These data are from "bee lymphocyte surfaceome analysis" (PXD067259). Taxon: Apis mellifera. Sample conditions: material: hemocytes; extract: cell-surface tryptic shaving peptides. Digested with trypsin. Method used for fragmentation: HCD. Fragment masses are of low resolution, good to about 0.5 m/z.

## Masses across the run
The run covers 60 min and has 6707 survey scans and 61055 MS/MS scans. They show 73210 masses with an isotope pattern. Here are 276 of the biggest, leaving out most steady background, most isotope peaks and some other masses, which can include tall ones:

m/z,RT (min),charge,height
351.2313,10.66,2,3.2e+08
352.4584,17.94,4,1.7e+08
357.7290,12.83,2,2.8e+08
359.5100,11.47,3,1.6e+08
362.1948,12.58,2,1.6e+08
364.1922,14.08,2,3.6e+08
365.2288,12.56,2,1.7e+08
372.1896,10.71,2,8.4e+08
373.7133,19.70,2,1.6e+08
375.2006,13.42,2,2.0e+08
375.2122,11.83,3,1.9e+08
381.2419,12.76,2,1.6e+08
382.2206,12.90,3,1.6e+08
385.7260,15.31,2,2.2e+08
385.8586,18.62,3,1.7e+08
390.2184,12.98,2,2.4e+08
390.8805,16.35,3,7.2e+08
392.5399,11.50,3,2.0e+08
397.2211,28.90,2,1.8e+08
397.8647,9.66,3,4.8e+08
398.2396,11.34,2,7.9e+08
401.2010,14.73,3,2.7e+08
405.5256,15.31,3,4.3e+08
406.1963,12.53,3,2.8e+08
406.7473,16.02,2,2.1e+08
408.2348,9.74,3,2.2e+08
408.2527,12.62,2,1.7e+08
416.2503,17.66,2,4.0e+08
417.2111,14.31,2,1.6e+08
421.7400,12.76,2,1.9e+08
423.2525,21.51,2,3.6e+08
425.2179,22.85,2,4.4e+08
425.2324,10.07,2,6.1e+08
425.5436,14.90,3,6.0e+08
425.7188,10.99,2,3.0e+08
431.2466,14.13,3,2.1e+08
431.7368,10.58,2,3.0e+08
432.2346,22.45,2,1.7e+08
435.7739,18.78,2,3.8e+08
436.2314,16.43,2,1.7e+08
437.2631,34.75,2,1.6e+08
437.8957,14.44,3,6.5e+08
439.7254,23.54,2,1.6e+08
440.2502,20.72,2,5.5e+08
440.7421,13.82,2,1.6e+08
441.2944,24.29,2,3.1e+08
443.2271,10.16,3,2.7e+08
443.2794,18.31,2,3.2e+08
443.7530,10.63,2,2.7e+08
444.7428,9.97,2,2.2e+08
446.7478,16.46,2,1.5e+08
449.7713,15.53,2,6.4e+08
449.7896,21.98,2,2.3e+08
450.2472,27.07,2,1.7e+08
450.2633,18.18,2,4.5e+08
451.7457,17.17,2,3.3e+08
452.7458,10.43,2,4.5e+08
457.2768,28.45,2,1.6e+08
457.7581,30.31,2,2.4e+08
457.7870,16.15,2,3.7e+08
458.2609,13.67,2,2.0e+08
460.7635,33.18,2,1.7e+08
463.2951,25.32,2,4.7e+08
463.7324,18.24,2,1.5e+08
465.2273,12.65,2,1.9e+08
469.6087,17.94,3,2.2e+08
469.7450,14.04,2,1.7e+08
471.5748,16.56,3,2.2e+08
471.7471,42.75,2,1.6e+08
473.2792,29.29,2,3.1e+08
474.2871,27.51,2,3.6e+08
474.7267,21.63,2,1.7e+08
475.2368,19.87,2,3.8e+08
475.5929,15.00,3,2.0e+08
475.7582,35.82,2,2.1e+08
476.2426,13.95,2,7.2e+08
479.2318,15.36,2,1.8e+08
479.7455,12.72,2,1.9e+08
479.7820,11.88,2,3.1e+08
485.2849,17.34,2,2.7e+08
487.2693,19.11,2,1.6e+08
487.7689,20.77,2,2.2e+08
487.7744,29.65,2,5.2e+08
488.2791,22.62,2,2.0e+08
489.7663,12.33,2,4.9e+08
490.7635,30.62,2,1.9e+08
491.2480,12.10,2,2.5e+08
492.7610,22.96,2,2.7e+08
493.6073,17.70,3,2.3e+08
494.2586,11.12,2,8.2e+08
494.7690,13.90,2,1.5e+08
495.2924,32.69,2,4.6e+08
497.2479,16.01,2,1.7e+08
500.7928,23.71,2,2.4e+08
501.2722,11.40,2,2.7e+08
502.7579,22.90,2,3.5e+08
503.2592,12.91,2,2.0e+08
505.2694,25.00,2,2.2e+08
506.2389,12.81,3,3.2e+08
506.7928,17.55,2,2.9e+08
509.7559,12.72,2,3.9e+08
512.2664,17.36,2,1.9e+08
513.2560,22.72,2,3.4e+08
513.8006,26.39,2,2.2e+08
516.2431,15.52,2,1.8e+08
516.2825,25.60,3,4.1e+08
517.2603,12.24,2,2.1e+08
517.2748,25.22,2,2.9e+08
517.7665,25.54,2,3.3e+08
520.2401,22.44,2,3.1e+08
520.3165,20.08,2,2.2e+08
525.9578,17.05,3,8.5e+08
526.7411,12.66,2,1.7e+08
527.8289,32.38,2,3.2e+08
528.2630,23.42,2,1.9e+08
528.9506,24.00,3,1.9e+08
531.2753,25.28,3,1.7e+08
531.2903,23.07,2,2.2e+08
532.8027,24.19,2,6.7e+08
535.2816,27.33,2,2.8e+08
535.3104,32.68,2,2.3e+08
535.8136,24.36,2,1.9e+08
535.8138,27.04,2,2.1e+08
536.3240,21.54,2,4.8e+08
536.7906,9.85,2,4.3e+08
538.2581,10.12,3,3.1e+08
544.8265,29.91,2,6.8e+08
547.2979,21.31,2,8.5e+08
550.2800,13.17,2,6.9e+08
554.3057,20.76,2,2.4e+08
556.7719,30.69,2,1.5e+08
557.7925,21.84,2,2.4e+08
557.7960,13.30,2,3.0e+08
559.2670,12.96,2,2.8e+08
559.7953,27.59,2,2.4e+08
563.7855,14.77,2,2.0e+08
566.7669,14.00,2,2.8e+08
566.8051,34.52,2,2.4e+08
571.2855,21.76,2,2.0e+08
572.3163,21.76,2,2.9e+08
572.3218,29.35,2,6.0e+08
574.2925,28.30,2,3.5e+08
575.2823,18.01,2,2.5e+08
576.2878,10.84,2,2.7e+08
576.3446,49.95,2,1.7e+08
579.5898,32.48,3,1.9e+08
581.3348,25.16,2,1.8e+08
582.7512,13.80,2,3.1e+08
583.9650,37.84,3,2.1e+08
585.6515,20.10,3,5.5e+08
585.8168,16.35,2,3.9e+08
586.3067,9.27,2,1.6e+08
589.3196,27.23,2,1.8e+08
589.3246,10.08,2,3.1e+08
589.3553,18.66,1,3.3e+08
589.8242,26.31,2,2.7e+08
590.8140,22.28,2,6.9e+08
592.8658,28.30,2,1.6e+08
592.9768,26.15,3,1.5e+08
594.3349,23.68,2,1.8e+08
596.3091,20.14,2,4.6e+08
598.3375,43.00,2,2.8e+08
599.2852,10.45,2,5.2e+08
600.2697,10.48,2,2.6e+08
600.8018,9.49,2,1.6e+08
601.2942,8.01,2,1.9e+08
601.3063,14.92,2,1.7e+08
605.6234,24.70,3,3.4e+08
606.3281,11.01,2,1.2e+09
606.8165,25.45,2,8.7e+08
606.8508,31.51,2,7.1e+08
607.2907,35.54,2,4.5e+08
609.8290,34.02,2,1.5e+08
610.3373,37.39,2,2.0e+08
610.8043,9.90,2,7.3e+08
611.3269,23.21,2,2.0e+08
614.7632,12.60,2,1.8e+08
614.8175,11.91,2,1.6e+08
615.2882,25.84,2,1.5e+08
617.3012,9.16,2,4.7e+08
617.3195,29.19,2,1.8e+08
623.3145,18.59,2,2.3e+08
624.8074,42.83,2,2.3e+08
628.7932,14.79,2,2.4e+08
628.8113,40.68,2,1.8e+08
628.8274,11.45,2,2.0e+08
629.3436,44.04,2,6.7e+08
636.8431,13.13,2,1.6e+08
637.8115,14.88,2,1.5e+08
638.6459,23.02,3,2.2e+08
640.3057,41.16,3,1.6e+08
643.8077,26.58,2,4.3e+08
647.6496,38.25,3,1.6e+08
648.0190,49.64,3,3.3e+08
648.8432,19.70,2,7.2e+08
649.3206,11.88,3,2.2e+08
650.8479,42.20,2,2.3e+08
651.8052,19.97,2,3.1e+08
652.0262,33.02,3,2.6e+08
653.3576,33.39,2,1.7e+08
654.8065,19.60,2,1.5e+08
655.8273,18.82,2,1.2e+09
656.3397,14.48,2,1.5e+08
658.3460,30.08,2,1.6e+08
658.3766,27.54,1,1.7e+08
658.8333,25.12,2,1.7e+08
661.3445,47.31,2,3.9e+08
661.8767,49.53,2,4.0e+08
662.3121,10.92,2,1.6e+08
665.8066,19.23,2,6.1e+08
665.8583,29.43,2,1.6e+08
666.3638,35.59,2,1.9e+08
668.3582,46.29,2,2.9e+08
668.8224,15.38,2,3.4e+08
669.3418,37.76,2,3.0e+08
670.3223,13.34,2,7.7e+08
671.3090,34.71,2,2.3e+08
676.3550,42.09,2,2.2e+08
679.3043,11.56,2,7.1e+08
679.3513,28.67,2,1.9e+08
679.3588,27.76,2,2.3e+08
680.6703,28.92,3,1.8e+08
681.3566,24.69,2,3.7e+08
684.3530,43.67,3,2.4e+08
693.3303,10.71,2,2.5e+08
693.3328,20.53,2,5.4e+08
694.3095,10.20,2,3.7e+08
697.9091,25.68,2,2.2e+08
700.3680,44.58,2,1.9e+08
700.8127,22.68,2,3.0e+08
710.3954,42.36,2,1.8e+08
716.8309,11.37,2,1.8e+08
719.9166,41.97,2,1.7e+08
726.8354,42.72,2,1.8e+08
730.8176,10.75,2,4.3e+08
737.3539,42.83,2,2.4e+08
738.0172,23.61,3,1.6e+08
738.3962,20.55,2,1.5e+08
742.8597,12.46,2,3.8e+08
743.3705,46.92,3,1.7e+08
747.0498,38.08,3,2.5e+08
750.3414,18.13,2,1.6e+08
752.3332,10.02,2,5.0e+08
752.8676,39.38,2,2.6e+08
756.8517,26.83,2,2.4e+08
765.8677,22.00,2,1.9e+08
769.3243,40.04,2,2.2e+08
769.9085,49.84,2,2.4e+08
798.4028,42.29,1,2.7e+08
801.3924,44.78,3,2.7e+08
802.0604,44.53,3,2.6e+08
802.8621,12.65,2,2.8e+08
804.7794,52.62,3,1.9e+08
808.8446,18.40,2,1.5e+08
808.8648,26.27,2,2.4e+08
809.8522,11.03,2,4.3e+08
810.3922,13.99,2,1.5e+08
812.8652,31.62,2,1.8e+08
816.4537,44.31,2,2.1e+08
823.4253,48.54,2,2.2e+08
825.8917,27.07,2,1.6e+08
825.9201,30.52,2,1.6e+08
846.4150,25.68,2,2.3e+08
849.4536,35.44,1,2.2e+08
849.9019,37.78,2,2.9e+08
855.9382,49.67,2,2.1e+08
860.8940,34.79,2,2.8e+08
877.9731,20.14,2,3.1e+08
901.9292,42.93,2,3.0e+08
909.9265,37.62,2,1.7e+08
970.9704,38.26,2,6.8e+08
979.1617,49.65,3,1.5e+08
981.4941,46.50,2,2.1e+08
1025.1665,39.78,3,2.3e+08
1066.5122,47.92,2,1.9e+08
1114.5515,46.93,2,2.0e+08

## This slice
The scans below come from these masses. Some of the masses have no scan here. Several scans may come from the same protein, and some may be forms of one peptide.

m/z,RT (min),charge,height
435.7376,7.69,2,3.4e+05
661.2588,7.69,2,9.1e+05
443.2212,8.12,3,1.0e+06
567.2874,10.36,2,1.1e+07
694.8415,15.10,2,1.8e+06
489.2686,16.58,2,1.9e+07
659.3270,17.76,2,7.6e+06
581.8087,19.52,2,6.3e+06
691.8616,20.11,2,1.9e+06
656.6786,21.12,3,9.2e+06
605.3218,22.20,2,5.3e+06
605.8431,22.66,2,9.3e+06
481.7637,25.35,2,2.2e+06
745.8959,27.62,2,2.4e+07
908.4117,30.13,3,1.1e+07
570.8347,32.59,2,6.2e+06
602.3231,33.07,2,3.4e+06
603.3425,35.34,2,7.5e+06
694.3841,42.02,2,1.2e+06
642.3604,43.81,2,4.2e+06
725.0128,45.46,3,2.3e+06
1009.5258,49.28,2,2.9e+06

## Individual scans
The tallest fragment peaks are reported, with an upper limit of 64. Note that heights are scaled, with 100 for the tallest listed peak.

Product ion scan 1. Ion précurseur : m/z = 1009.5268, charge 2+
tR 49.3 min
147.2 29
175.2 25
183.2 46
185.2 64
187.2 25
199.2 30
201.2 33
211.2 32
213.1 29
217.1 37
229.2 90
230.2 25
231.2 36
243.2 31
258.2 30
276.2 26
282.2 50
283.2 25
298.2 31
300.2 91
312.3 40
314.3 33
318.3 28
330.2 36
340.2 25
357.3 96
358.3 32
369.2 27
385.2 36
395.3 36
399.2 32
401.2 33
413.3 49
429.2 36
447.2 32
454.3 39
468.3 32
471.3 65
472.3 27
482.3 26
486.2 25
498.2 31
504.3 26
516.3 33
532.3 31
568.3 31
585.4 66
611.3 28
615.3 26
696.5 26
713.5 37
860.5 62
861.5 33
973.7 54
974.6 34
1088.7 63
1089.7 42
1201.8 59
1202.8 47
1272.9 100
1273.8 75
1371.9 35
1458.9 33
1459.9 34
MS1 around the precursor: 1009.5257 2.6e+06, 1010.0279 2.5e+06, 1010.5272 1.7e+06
Fragment matches:
y1 147.2
y3 357.3
y4 471.3
y5 585.4
y6 713.5
y7 860.5
y8 973.7
y9 1088.7
y10 1201.8
y11 1272.9
y12 1371.9
y13 1458.9
b2 229.2
b3 330.2
y3-NH3 340.2
y6-NH3 696.5
b2-H2O 211.2
b3-H2O 312.3
b4-H2O 413.3
a2 201.2
a5 532.3
y3 isotope 358.3
y4 isotope 472.3
y7 isotope 861.5
y8 isotope 974.6
y9 isotope 1089.7
y10 isotope 1202.8
y11 isotope 1273.8
y13 isotope 1459.9
Peptide call: IDTTESVALDIFQNNPIK (confidence 0.99)
Protein: Large ribosomal subunit protein mL39 (LOC113218524, A0A7M7SPD1)

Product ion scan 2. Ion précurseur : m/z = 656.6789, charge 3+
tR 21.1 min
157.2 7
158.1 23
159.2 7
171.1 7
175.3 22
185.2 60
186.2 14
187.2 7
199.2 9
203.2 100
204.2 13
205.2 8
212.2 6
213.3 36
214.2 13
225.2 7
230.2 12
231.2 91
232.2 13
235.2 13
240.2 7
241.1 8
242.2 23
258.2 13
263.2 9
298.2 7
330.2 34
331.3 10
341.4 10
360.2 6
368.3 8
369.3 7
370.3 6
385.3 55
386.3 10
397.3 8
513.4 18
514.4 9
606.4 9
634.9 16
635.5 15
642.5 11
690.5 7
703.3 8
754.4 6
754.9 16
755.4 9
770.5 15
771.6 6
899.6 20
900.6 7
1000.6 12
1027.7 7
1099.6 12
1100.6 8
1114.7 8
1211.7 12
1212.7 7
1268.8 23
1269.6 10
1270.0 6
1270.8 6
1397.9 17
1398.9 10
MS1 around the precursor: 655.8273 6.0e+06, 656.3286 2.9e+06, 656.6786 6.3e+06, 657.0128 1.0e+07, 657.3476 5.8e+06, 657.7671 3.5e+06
Fragment matches:
y1 175.3
y3 385.3
y4 513.4
y5 642.5
y6 770.5
y7 899.6
y8 1027.7
y9 1114.7
y10 1211.7
y10^2 606.4
y11 1268.8
y11^2 634.9
y12 1397.9
b2 231.2
b3 330.2
y1-H2O 157.2
y1-NH3 158.1
y3-NH3 368.3
y12-H2O^2 690.5
y13-H2O^2 754.4
b2-H2O 213.3
a2 203.2
y3 isotope 386.3
y6 isotope 771.6
y7 isotope 900.6
y10 isotope 1212.7
y11 isotope 1269.6
y12 isotope 1398.9
Peptide call: MVVIQEGPSQEQEKPLR (confidence 0.99)
Protein: Far upstream element-binding protein 3 (552294, A0A7M7IG41)

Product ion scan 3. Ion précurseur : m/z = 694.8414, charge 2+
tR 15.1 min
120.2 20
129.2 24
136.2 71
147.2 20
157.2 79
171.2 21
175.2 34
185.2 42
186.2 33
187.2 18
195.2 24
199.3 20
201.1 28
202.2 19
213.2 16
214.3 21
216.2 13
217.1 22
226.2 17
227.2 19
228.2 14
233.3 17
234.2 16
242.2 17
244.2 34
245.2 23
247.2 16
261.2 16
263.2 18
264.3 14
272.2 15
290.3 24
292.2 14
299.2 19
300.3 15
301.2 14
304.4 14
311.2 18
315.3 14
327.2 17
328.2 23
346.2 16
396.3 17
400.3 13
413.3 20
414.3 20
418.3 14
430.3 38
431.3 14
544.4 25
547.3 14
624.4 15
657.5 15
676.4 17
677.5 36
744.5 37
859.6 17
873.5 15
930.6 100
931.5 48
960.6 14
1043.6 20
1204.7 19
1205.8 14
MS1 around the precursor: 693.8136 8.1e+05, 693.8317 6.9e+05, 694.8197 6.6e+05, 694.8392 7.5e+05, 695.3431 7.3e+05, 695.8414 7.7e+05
Fragment matches:
y1 175.2
y4 430.3
y5 544.4
y6 657.5
y7 744.5
y8 873.5
y9 930.6
y10 1043.6
b4 346.2
y1-H2O 157.2
y2-H2O 214.3
y3-H2O 315.3
y4-NH3 413.3
b3-NH3 242.2
b4-H2O 328.2
y9 isotope 931.5
Peptide call: GSNSLGESINPTGR (confidence 0.99)
Protein: Far upstream element-binding protein 3 (552294, A0A7M7IG41)

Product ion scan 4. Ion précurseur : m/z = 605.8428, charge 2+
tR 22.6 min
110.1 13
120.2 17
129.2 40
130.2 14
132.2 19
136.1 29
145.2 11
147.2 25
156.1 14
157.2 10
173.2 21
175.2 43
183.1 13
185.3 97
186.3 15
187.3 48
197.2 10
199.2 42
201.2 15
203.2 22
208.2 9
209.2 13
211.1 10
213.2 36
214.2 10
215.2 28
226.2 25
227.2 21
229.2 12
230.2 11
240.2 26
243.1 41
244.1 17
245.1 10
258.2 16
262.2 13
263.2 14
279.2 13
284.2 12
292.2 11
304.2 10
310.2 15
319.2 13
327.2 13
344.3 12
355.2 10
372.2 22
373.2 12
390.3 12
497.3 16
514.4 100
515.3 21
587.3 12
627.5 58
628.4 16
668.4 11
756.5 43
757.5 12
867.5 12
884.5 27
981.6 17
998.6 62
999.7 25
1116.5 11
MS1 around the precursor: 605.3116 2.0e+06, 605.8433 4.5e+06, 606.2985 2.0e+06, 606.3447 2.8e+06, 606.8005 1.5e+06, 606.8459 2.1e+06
Fragment matches:
y1 175.2
y2 304.2
y4 514.4
y5 627.5
y6 756.5
y7 884.5
y8 998.6
b2 213.2
b3 327.2
y7-NH3 867.5
y8-NH3 981.6
b3-NH3 310.2
a2 185.3
y4 isotope 515.3
y5 isotope 628.4
y6 isotope 757.5
y8 isotope 999.7
Peptide call: LVNQELPIER (confidence 0.99)
Protein: Large ribosomal subunit protein mL39 (LOC113218524, A0A7M7SPD1)

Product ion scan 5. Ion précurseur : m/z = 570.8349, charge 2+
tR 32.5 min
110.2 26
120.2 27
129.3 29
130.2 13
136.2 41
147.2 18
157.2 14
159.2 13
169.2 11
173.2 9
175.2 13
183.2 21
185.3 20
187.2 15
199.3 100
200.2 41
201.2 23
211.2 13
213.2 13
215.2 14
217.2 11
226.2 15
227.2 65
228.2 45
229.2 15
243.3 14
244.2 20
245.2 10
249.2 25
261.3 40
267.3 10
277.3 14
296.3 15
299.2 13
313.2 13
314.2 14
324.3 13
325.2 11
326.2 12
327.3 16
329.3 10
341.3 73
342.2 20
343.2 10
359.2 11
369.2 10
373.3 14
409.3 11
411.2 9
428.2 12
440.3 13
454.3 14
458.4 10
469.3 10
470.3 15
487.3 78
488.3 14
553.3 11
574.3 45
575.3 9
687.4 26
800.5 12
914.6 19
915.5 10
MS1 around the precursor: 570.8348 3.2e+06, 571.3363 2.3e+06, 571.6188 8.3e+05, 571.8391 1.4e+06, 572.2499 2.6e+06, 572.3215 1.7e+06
Fragment matches:
y1 147.2
y2 261.3
y4 487.3
y5 574.3
y6 687.4
y7 800.5
y8 914.6
b2 227.2
b3 341.3
b4 454.3
y2-H2O 243.3
y2-NH3 244.2
y3-NH3 373.3
y4-H2O 469.3
y4-NH3 470.3
b3-NH3 324.3
a2 199.3
a3 313.2
y4 isotope 488.3
y5 isotope 575.3
y8 isotope 915.5
Peptide call: LLNLLSPENK (confidence 0.99)
Protein: Large ribosomal subunit protein mL39 (LOC113218524, A0A7M7SPD1)

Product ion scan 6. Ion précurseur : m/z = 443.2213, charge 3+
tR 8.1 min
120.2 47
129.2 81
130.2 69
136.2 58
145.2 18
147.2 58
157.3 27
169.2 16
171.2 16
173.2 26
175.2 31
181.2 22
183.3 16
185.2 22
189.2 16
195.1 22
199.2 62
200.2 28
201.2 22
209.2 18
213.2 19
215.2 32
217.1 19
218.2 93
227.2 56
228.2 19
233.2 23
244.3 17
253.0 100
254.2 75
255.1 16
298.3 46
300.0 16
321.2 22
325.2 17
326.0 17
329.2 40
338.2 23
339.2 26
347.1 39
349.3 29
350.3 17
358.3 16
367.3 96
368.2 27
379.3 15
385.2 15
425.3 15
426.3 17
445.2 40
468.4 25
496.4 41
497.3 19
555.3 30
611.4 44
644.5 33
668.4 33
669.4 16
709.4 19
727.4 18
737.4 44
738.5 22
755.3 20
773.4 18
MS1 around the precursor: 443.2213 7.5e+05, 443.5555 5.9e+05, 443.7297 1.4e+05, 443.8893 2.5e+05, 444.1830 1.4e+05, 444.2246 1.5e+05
Fragment matches:
y1 147.2
y2 218.2
y3 347.1
b3 367.3
b4 496.4
b5 611.4
b6 668.4
b7 755.3
y4-H2O 426.3
y5-H2O 555.3
b3-H2O 349.3
a3 339.2
a1 or y1-H2O 129.2
b3 isotope 368.2
b4 isotope 497.3
b6 isotope 669.4
Peptide call: RPLEDGSEPEAK (confidence 0.99)
Protein: Far upstream element-binding protein 3 (552294, A0A7M7IG41)

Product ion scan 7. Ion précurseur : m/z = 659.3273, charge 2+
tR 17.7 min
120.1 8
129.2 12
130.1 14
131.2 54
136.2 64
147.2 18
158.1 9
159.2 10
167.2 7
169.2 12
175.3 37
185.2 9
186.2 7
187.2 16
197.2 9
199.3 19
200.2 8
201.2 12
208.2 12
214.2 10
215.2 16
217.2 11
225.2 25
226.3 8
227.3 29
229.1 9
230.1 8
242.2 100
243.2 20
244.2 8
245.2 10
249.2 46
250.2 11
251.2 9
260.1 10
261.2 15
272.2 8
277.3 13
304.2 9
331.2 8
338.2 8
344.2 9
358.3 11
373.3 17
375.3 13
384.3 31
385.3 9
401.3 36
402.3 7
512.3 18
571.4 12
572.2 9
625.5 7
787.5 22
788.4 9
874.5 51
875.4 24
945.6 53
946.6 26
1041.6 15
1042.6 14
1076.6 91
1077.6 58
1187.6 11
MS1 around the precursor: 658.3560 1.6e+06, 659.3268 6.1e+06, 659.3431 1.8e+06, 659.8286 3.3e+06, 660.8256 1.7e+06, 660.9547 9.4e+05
Fragment matches:
y1 175.3
y2 304.2
y3 401.3
y5 571.4
y7 787.5
y8 874.5
y9 945.6
y10 1076.6
b2 242.2
b3 373.3
y1-NH3 158.1
y3-NH3 384.3
y11-NH3 1187.6
b2-NH3 225.2
a2 214.2
y3-NH3 isotope 385.3
y3 isotope 402.3
y7 isotope 788.4
y8 isotope 875.4
y9 isotope 946.6
y10 isotope 1077.6
Peptide call: IQMASESGLPER (confidence 0.99)
Protein: Far upstream element-binding protein 3 (552294, A0A7M7IG41)

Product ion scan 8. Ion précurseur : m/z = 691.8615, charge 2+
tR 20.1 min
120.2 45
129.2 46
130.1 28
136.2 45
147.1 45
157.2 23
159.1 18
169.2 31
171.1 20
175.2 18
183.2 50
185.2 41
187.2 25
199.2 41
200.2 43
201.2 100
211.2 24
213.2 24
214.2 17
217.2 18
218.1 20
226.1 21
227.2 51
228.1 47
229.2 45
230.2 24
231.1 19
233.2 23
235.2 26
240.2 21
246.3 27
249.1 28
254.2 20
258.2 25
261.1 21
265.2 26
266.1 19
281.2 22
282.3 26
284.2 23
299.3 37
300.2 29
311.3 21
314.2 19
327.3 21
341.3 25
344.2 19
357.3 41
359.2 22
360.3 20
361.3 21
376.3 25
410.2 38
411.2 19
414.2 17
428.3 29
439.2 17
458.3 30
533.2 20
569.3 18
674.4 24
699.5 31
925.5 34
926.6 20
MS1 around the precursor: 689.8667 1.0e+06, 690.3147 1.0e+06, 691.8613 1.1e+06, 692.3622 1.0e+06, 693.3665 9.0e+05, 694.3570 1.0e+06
Fragment matches:
y1 147.1
y3 357.3
y6 699.5
b3 344.2
y1-H2O 129.2
b2-H2O 211.2
a2 201.2
b4 or y4 458.3
y8 or b8 925.5
Peptide call: VEDNPELQTPIK (confidence 0.98)
Protein: Lymphokine-activated killer T-cell-originated protein kinase isoform X1 (LOC551365, A0A7M7R7N2)

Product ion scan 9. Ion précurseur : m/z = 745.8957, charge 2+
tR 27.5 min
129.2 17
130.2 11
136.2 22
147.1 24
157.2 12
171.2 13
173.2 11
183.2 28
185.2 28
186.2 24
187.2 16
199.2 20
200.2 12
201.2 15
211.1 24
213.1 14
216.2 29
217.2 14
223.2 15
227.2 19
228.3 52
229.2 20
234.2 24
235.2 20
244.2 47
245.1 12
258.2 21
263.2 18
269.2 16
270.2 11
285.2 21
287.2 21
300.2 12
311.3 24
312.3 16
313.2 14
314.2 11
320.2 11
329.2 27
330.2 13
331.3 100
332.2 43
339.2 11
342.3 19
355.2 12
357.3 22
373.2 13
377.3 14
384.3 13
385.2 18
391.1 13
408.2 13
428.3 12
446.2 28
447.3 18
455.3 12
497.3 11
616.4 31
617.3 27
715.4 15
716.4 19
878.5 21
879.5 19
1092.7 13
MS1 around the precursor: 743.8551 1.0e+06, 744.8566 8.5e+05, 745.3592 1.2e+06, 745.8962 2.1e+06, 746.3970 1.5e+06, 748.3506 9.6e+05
Fragment matches:
y1 147.1
y2 234.2
y3 331.3
y4 446.2
y6 616.4
y7 715.4
y8 878.5
b2 228.3
b3 329.2
y1-H2O 129.2
y2-H2O 216.2
b2-NH3 211.1
b3-H2O 311.3
b5-NH3 497.3
Y immonium 136.2
Peptide call: INTANVYVGIDPSK (confidence 0.99)
Protein: 60S ribosomal protein L26 (408515, A0A7M7GR91)

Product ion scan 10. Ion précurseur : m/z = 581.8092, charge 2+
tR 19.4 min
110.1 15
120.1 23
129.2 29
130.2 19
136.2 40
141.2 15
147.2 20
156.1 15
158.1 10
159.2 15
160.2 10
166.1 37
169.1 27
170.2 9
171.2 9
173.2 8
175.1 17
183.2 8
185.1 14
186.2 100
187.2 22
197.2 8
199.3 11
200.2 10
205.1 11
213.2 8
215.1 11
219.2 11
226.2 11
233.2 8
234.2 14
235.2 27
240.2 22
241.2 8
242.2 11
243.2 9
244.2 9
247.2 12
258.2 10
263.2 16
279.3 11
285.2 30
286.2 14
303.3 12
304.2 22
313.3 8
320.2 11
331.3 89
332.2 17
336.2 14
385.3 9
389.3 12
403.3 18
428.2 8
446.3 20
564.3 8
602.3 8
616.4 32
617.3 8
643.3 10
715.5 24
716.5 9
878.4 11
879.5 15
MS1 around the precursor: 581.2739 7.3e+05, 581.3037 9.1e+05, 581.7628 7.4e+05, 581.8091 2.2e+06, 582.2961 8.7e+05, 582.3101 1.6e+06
Relative to scan 9, this peptide measures about 328.17 Da lighter. Recurring here: scan 9's y1, y2, y3, y4, y6, y7 and y8.
Fragment matches:
y1 147.2
y2 234.2
y3 331.3
y4 446.3
y6 616.4
y7 715.5
y8 878.4
b2 186.2
b3 285.2
y1-H2O 129.2
b2-NH3 169.1
a2 158.1
Y immonium 136.2
y6 isotope 617.3
y7 isotope 716.5
Peptide call: ANVYVGIDPSK (confidence 0.99)
Protein: 60S ribosomal protein L26 (408515, A0A7M7GR91)

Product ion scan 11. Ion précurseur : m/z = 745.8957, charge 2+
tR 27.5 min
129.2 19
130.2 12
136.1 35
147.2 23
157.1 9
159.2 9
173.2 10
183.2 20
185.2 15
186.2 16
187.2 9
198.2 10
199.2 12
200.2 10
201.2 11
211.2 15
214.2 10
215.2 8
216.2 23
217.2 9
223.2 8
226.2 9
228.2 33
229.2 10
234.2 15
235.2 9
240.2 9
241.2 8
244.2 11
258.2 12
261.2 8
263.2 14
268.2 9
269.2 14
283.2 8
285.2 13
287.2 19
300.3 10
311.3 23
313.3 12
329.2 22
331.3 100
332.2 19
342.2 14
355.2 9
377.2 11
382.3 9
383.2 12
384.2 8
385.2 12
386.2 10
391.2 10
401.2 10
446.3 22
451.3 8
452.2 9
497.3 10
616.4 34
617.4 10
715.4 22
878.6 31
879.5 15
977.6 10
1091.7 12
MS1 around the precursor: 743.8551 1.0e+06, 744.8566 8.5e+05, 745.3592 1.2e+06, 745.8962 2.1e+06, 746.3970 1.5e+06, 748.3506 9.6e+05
Same precursor as scan 9 and at about the same time. Recurring here: scan 9's b3, y1, y2, y3, y4, y6, y7 and y8.
Fragment matches:
y1 147.2
y2 234.2
y3 331.3
y4 446.3
y6 616.4
y7 715.4
y8 878.6
y9 977.6
y10 1091.7
b2 228.2
b3 329.2
y1-H2O 129.2
y2-H2O 216.2
y3-H2O 313.3
b2-NH3 211.2
b3-H2O 311.3
b4-H2O 382.3
b4-NH3 383.2
b5-NH3 497.3
Y immonium 136.1
y6 isotope 617.4
y8 isotope 879.5
Peptide call: INTANVYVGIDPSK (confidence 0.99)
Protein: 60S ribosomal protein L26 (408515, A0A7M7GR91)

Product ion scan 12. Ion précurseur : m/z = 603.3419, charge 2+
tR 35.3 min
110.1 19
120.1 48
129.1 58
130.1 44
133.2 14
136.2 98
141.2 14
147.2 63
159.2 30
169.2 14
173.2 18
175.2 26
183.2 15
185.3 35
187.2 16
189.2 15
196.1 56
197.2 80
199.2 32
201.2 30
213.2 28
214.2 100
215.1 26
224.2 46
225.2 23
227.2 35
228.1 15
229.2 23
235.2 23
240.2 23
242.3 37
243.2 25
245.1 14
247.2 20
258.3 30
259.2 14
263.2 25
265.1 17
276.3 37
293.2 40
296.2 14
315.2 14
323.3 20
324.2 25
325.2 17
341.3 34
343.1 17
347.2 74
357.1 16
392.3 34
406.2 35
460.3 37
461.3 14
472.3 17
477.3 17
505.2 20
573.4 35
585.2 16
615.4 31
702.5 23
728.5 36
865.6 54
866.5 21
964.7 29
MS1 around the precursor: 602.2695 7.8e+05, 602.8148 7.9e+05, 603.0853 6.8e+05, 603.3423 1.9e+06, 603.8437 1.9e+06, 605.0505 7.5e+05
Fragment matches:
y1 147.2
y2 276.3
y3 347.2
y4 460.3
y5 573.4
y6 702.5
y7 865.6
y8 964.7
b2 242.3
b3 341.3
y1-H2O 129.1
b2-H2O 224.2
b3-H2O 323.3
b3-NH3 324.2
a2 214.2
Y immonium 136.2
y4 isotope 461.3
y7 isotope 866.5
Peptide call: QLVYELIAEK (confidence 0.99)
Protein: Far upstream element-binding protein 3 (552294, A0A7M7IG41)

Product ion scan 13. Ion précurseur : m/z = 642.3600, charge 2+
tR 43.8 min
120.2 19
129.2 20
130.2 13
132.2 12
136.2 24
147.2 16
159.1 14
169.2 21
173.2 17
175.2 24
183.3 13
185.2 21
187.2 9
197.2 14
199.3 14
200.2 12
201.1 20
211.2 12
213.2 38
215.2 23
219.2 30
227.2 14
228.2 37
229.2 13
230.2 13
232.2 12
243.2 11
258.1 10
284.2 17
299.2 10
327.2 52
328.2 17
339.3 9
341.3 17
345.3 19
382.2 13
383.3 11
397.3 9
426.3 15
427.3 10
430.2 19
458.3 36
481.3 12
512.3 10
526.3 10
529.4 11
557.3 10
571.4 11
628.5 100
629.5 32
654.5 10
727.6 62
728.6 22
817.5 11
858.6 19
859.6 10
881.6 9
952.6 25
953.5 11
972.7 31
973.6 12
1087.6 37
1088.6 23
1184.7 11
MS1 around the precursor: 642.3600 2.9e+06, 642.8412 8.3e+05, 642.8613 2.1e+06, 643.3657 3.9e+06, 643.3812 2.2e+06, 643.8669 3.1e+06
Fragment matches:
y1 175.2
y2 232.2
y3 345.3
y4 458.3
y5 571.4
y6 628.5
y7 727.6
y8 858.6
y9 972.7
y10 1087.6
y11 1184.7
b2 197.2
b4 426.3
b5 557.3
y2-NH3 215.2
y3-H2O 327.2
a2 169.2
a3 284.2
a5 529.4
y6 isotope 629.5
y7 isotope 728.6
y8 isotope 859.6
y9 isotope 973.6
y10 isotope 1088.6
Peptide call: VPDNMVGLIIGR (confidence 0.99)
Protein: Far upstream element-binding protein 3 (552294, A0A7M7IG41)

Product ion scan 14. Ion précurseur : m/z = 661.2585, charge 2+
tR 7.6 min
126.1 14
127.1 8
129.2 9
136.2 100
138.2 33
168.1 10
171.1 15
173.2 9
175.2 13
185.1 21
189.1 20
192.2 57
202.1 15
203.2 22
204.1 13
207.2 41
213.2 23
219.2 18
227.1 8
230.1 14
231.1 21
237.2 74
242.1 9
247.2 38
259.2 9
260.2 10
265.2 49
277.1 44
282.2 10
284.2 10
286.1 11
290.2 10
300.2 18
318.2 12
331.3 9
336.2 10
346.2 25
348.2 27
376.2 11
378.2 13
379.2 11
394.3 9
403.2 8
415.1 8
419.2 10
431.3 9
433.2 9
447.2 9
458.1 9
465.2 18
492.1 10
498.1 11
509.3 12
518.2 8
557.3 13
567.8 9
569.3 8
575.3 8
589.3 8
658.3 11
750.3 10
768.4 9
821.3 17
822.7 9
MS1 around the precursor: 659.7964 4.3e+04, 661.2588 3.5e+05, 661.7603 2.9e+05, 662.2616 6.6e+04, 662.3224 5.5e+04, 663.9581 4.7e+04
Fragment matches:
y2 207.2
y3 336.2
b2 265.2
b3 394.3
b4 509.3
b7 768.4
b2-H2O 247.2
b3-H2O 376.2
b7-H2O 750.3
b8-H2O 821.3
a2 237.2
Peptide call: YTEDSTAAM(ox)ETS (confidence 0.90)
Protein: 60S ribosomal protein L26 (408515, A0A7M7GR91)

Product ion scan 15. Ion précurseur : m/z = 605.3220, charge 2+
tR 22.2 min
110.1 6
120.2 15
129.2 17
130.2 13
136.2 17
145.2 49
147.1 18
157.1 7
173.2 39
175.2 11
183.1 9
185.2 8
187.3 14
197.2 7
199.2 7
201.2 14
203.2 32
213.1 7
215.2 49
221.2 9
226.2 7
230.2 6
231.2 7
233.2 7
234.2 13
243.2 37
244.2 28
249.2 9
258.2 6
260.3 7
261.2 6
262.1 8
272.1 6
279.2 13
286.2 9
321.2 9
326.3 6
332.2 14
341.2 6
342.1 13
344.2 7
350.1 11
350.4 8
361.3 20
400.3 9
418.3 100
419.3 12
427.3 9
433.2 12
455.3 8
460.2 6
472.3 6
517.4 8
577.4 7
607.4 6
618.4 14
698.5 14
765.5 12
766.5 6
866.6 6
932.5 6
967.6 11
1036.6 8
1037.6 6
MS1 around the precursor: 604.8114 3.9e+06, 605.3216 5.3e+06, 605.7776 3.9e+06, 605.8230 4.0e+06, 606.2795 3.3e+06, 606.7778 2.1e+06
Fragment matches:
y1 147.1
y2 234.2
y3 321.2
y4 418.3
y5 517.4
y6 618.4
y7 765.5
y8 866.6
y9 967.6
b2 243.2
b3 344.2
y1-H2O 129.2
y4-H2O 400.3
b2-NH3 226.2
b3-H2O 326.3
b4-H2O 427.3
a2 215.2
F immonium 120.2
y4 isotope 419.3
y7 isotope 766.5
Peptide call: IETTFTVPSSK (confidence 0.99)
Protein: Far upstream element-binding protein 3 (552294, A0A7M7IG41)

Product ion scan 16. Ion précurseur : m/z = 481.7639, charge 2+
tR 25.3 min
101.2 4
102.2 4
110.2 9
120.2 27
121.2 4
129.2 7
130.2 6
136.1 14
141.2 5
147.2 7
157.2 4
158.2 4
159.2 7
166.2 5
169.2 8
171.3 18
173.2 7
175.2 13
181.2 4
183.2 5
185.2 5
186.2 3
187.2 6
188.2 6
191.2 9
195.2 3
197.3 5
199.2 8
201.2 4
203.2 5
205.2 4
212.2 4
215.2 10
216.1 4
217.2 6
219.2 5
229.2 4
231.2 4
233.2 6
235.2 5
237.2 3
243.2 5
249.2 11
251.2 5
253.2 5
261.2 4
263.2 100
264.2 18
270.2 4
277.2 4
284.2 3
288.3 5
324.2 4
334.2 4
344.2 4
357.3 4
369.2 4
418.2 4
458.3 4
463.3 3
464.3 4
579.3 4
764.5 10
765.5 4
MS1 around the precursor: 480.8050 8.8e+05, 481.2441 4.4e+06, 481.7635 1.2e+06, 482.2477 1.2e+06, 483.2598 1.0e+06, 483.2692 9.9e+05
Fragment matches: -
Peptide call: no reliable match

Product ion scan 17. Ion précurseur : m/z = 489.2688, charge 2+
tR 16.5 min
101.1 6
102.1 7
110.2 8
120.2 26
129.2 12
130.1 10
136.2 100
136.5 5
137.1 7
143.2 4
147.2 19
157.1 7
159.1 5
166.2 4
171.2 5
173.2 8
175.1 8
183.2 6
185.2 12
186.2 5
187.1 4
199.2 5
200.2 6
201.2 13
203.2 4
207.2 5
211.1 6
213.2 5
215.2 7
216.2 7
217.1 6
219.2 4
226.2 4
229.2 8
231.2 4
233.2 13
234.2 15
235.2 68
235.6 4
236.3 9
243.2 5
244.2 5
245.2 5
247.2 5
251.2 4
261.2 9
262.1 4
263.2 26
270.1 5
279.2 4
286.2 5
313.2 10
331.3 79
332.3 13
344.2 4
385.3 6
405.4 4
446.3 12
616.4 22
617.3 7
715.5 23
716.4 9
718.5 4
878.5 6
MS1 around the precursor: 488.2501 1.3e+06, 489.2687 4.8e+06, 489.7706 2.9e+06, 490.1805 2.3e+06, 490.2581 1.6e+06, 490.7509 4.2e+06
Relative to scan 10, the neutral mass is about 185.08 Da lighter. Recurring here: scan 10's y1, y2, y3, y4, y6, y7 and y8.
Fragment matches:
y1 147.2
y2 234.2
y3 331.3
y4 446.3
y6 616.4
y7 715.5
y8 878.5
b2 263.2
y1-H2O 129.2
y2-H2O 216.2
y3-H2O 313.2
b3-H2O 344.2
a2 235.2
Y immonium 136.2
y6 isotope 617.3
y7 isotope 716.4
Peptide call: VYVGIDPSK (confidence 0.99)
Protein: 60S ribosomal protein L26 (408515, A0A7M7GR91)

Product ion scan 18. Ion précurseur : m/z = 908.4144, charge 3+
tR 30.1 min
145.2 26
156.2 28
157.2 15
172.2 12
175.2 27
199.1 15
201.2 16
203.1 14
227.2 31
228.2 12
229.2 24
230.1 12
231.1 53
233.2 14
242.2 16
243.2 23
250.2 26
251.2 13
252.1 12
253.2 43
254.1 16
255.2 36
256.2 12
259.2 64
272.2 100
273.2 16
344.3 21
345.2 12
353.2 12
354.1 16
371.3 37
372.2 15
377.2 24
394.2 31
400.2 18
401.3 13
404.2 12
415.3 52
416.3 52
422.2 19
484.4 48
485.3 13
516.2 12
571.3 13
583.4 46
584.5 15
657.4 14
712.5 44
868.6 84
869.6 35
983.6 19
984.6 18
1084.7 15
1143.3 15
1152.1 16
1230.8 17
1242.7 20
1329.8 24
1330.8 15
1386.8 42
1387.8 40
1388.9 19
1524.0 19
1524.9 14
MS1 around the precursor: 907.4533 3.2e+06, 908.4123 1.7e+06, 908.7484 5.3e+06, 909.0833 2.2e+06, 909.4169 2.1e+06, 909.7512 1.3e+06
Fragment matches:
y1 175.2
y2 272.2
y3 371.3
y4 484.4
y5 583.4
y6 712.5
y8 868.6
y9 983.6
y10 1084.7
y12 1242.7
y13 1329.8
y14 1386.8
y15 1524.0
b2 145.2
b3 259.2
b4 422.2
y3-H2O 353.2
b3-NH3 242.2
b4-H2O 404.2
a3 231.1
a4 394.2
y2-NH3 or b5^2 255.2
y4 isotope 485.3
y5 isotope 584.5
y8 isotope 869.6
y13 isotope 1330.8
y14 isotope 1387.8
y15 isotope 1524.9
Peptide call: SGNYSNDSNFNHGSGTTDGVEVLVPR (confidence 0.99)
Protein: Far upstream element-binding protein 3 (552294, A0A7M7IG41)

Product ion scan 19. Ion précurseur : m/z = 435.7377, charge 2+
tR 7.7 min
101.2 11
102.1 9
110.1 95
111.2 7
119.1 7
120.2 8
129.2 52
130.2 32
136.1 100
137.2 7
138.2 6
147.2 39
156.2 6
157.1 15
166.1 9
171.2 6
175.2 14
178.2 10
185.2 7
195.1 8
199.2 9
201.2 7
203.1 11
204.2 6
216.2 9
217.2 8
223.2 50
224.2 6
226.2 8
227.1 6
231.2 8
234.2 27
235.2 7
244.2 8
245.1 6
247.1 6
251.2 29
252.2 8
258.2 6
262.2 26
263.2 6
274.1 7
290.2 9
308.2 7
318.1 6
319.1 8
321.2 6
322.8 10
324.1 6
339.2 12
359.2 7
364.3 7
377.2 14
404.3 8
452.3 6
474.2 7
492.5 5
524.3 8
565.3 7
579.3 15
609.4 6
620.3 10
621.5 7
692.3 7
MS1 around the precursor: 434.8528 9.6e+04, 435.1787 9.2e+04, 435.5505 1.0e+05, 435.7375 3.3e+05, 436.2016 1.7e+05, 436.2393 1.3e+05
Fragment matches:
y1 147.2
y2 234.2
y4 404.3
y6 620.3
b2 251.2
b5 524.3
y1-H2O 129.2
y2-H2O 216.2
a2 223.2
Peptide call: HISEGLSK (confidence 0.75)
Protein: Large ribosomal subunit protein mL39 (LOC113218524, A0A7M7SPD1), if the peptide is right

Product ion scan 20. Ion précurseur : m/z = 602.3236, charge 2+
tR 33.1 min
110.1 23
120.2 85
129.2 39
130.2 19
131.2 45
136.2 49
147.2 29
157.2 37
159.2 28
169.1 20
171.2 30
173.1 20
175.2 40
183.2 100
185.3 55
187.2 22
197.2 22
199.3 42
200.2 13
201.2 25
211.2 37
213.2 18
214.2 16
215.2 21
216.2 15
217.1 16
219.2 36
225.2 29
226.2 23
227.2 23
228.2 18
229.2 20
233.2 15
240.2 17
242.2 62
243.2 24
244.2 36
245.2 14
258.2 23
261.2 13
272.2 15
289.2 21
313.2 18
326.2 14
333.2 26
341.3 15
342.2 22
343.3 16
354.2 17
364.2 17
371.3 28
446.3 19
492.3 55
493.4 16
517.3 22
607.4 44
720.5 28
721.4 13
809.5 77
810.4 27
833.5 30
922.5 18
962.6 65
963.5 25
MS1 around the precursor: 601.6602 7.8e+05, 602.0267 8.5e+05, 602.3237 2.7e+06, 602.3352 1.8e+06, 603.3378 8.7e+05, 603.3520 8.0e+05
Fragment matches:
y1 175.2
y4 492.3
y5 607.4
y6 720.5
y7 833.5
y8 962.6
b2 242.2
b3 371.3
y1-H2O 157.2
y2-NH3 289.2
b2-NH3 225.2
b3-NH3 354.2
y4 isotope 493.4
y6 isotope 721.4
y8 isotope 963.5
Peptide call: IQELIDSVMR (confidence 0.99)
Protein: Far upstream element-binding protein 3 (552294, A0A7M7IG41)

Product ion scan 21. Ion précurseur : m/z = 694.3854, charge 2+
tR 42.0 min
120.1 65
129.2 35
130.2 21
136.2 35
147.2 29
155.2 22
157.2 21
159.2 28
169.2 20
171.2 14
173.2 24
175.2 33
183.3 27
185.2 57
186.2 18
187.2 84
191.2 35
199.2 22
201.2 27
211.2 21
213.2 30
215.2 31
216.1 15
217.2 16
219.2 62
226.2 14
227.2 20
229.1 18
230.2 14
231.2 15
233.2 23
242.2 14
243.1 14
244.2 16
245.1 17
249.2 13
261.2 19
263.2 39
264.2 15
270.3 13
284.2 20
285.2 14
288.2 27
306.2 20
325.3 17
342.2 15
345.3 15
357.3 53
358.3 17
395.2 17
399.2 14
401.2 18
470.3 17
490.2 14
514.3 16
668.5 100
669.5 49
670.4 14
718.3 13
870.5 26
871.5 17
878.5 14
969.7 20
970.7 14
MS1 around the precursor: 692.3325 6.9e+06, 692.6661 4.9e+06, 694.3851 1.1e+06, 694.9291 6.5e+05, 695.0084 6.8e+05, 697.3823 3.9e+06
Fragment matches:
y1 175.2
y3 345.3
y6 668.5
y8 870.5
y9 969.7
b2 219.2
b3 306.2
y1-H2O 157.2
y2-H2O 270.3
b2-H2O 201.2
b4-H2O 401.2
a1 120.1
a2 191.2
a5 490.2
b3-H2O or y2 288.2
y6 isotope 669.5
y8 isotope 871.5
y9 isotope 970.7
Peptide call: M(ox)ASLVSDPLIGLR (confidence 0.99)
Protein: Far upstream element-binding protein 3 (552294, A0A7M7IG41)

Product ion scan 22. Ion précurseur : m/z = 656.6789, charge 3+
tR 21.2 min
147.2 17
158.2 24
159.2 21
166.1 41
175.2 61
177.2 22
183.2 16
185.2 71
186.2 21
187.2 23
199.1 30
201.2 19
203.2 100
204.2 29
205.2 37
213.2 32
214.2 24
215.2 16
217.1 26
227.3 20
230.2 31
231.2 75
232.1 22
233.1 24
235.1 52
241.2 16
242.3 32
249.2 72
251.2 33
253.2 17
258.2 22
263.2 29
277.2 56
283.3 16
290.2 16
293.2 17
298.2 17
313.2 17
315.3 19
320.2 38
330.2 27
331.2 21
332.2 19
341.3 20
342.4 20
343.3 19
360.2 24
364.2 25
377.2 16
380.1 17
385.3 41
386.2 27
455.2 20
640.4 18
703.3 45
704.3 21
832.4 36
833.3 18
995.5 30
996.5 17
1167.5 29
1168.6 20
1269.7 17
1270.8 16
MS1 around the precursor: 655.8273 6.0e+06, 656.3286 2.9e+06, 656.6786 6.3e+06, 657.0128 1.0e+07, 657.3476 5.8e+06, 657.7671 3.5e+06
The same precursor as scan 2 and at about the same time. Recurring here: that scan's b2, b3, y1 and y3.
Fragment matches:
y1 175.2
y3 385.3
b2 231.2
b3 330.2
y1-NH3 158.2
a2 203.2
Peptide call: MVVIQEGPSQEQEKPLR (confidence 0.90)
Protein: Far upstream element-binding protein 3 (552294, A0A7M7IG41)

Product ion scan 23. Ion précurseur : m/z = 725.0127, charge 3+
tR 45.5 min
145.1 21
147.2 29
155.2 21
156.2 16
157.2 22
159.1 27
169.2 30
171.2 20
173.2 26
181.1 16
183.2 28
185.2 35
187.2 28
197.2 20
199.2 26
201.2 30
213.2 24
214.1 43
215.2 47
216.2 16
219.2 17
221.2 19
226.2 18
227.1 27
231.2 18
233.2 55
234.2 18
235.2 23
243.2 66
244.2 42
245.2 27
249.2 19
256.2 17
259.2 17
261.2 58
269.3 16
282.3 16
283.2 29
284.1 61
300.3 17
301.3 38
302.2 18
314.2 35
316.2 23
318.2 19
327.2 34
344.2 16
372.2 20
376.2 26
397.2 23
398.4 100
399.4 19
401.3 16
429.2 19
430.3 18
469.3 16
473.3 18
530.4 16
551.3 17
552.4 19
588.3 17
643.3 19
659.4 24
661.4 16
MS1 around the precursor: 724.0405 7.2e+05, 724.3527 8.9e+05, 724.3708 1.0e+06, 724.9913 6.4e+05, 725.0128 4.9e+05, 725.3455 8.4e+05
Fragment matches:
y1 147.2
y3 301.3
y4 398.4
b2 145.1
b5 376.2
y2-H2O 226.2
b3-H2O 214.1
y4 isotope 399.4
Peptide call: SGSSGGMMGHPGFVEIMIPGPK (confidence 0.70)
Protein: Far upstream element-binding protein 3 (552294, A0A7M7IG41), if the peptide is right

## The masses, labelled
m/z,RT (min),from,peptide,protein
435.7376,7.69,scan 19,HISEGLSK (uncertain),"Large ribosomal subunit protein mL39 (A0A7M7SPD1), if the peptide is right"
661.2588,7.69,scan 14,YTEDSTAAM(ox)ETS,60S ribosomal protein L26 (A0A7M7GR91)
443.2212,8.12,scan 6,RPLEDGSEPEAK,Far upstream element-binding protein 3 (A0A7M7IG41)
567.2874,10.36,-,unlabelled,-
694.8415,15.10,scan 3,GSNSLGESINPTGR,Far upstream element-binding protein 3 (A0A7M7IG41)
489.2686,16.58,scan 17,VYVGIDPSK,60S ribosomal protein L26 (A0A7M7GR91)
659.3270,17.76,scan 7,IQMASESGLPER,Far upstream element-binding protein 3 (A0A7M7IG41)
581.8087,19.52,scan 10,ANVYVGIDPSK,60S ribosomal protein L26 (A0A7M7GR91)
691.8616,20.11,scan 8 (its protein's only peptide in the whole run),VEDNPELQTPIK,Lymphokine-activated killer T-cell-originated protein kinase isoform X1 (A0A7M7R7N2) (rests on one peptide)
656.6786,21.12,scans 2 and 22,MVVIQEGPSQEQEKPLR,Far upstream element-binding protein 3 (A0A7M7IG41)
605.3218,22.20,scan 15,IETTFTVPSSK,Far upstream element-binding protein 3 (A0A7M7IG41)
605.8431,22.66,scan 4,LVNQELPIER,Large ribosomal subunit protein mL39 (A0A7M7SPD1)
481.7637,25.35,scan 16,unlabelled,-
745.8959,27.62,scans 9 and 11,INTANVYVGIDPSK,60S ribosomal protein L26 (A0A7M7GR91)
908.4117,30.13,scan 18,SGNYSNDSNFNHGSGTTDGVEVLVPR,Far upstream element-binding protein 3 (A0A7M7IG41)
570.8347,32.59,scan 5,LLNLLSPENK,Large ribosomal subunit protein mL39 (A0A7M7SPD1)
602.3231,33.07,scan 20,IQELIDSVMR,Far upstream element-binding protein 3 (A0A7M7IG41)
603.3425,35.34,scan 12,QLVYELIAEK,Far upstream element-binding protein 3 (A0A7M7IG41)
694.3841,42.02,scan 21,M(ox)ASLVSDPLIGLR,Far upstream element-binding protein 3 (A0A7M7IG41)
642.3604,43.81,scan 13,VPDNMVGLIIGR,Far upstream element-binding protein 3 (A0A7M7IG41)
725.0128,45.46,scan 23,SGSSGGMMGHPGFVEIMIPGPK (uncertain),"Far upstream element-binding protein 3 (A0A7M7IG41), if the peptide is right"
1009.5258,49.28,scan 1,IDTTESVALDIFQNNPIK,Large ribosomal subunit protein mL39 (A0A7M7SPD1)

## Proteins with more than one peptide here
- Scans 1, 4 and 5: 3 peptides of Large ribosomal subunit protein mL39 (LOC113218524, A0A7M7SPD1). These scans cover residues 114-123 and 194-221 of its 330 residues. Scan 19 may belong here too.
- Scans 2, 3, 6, 7, 12, 13, 15, 18, 20, 21 and 22: 10 peptides of Far upstream element-binding protein 3 (552294, A0A7M7IG41). These scans cover residues 48-59, 61-73, 77-90, 114-125, 141-152, 231-247, 260-269, 284-309, 365-374 and 417-427 of its 735 residues. Scan 23 may belong here too.
- Scans 9, 10, 11, 14 and 17: 4 peptides of 60S ribosomal protein L26 (408515, A0A7M7GR91). These scans cover residues 90-103 and 137-148 of its 148 residues.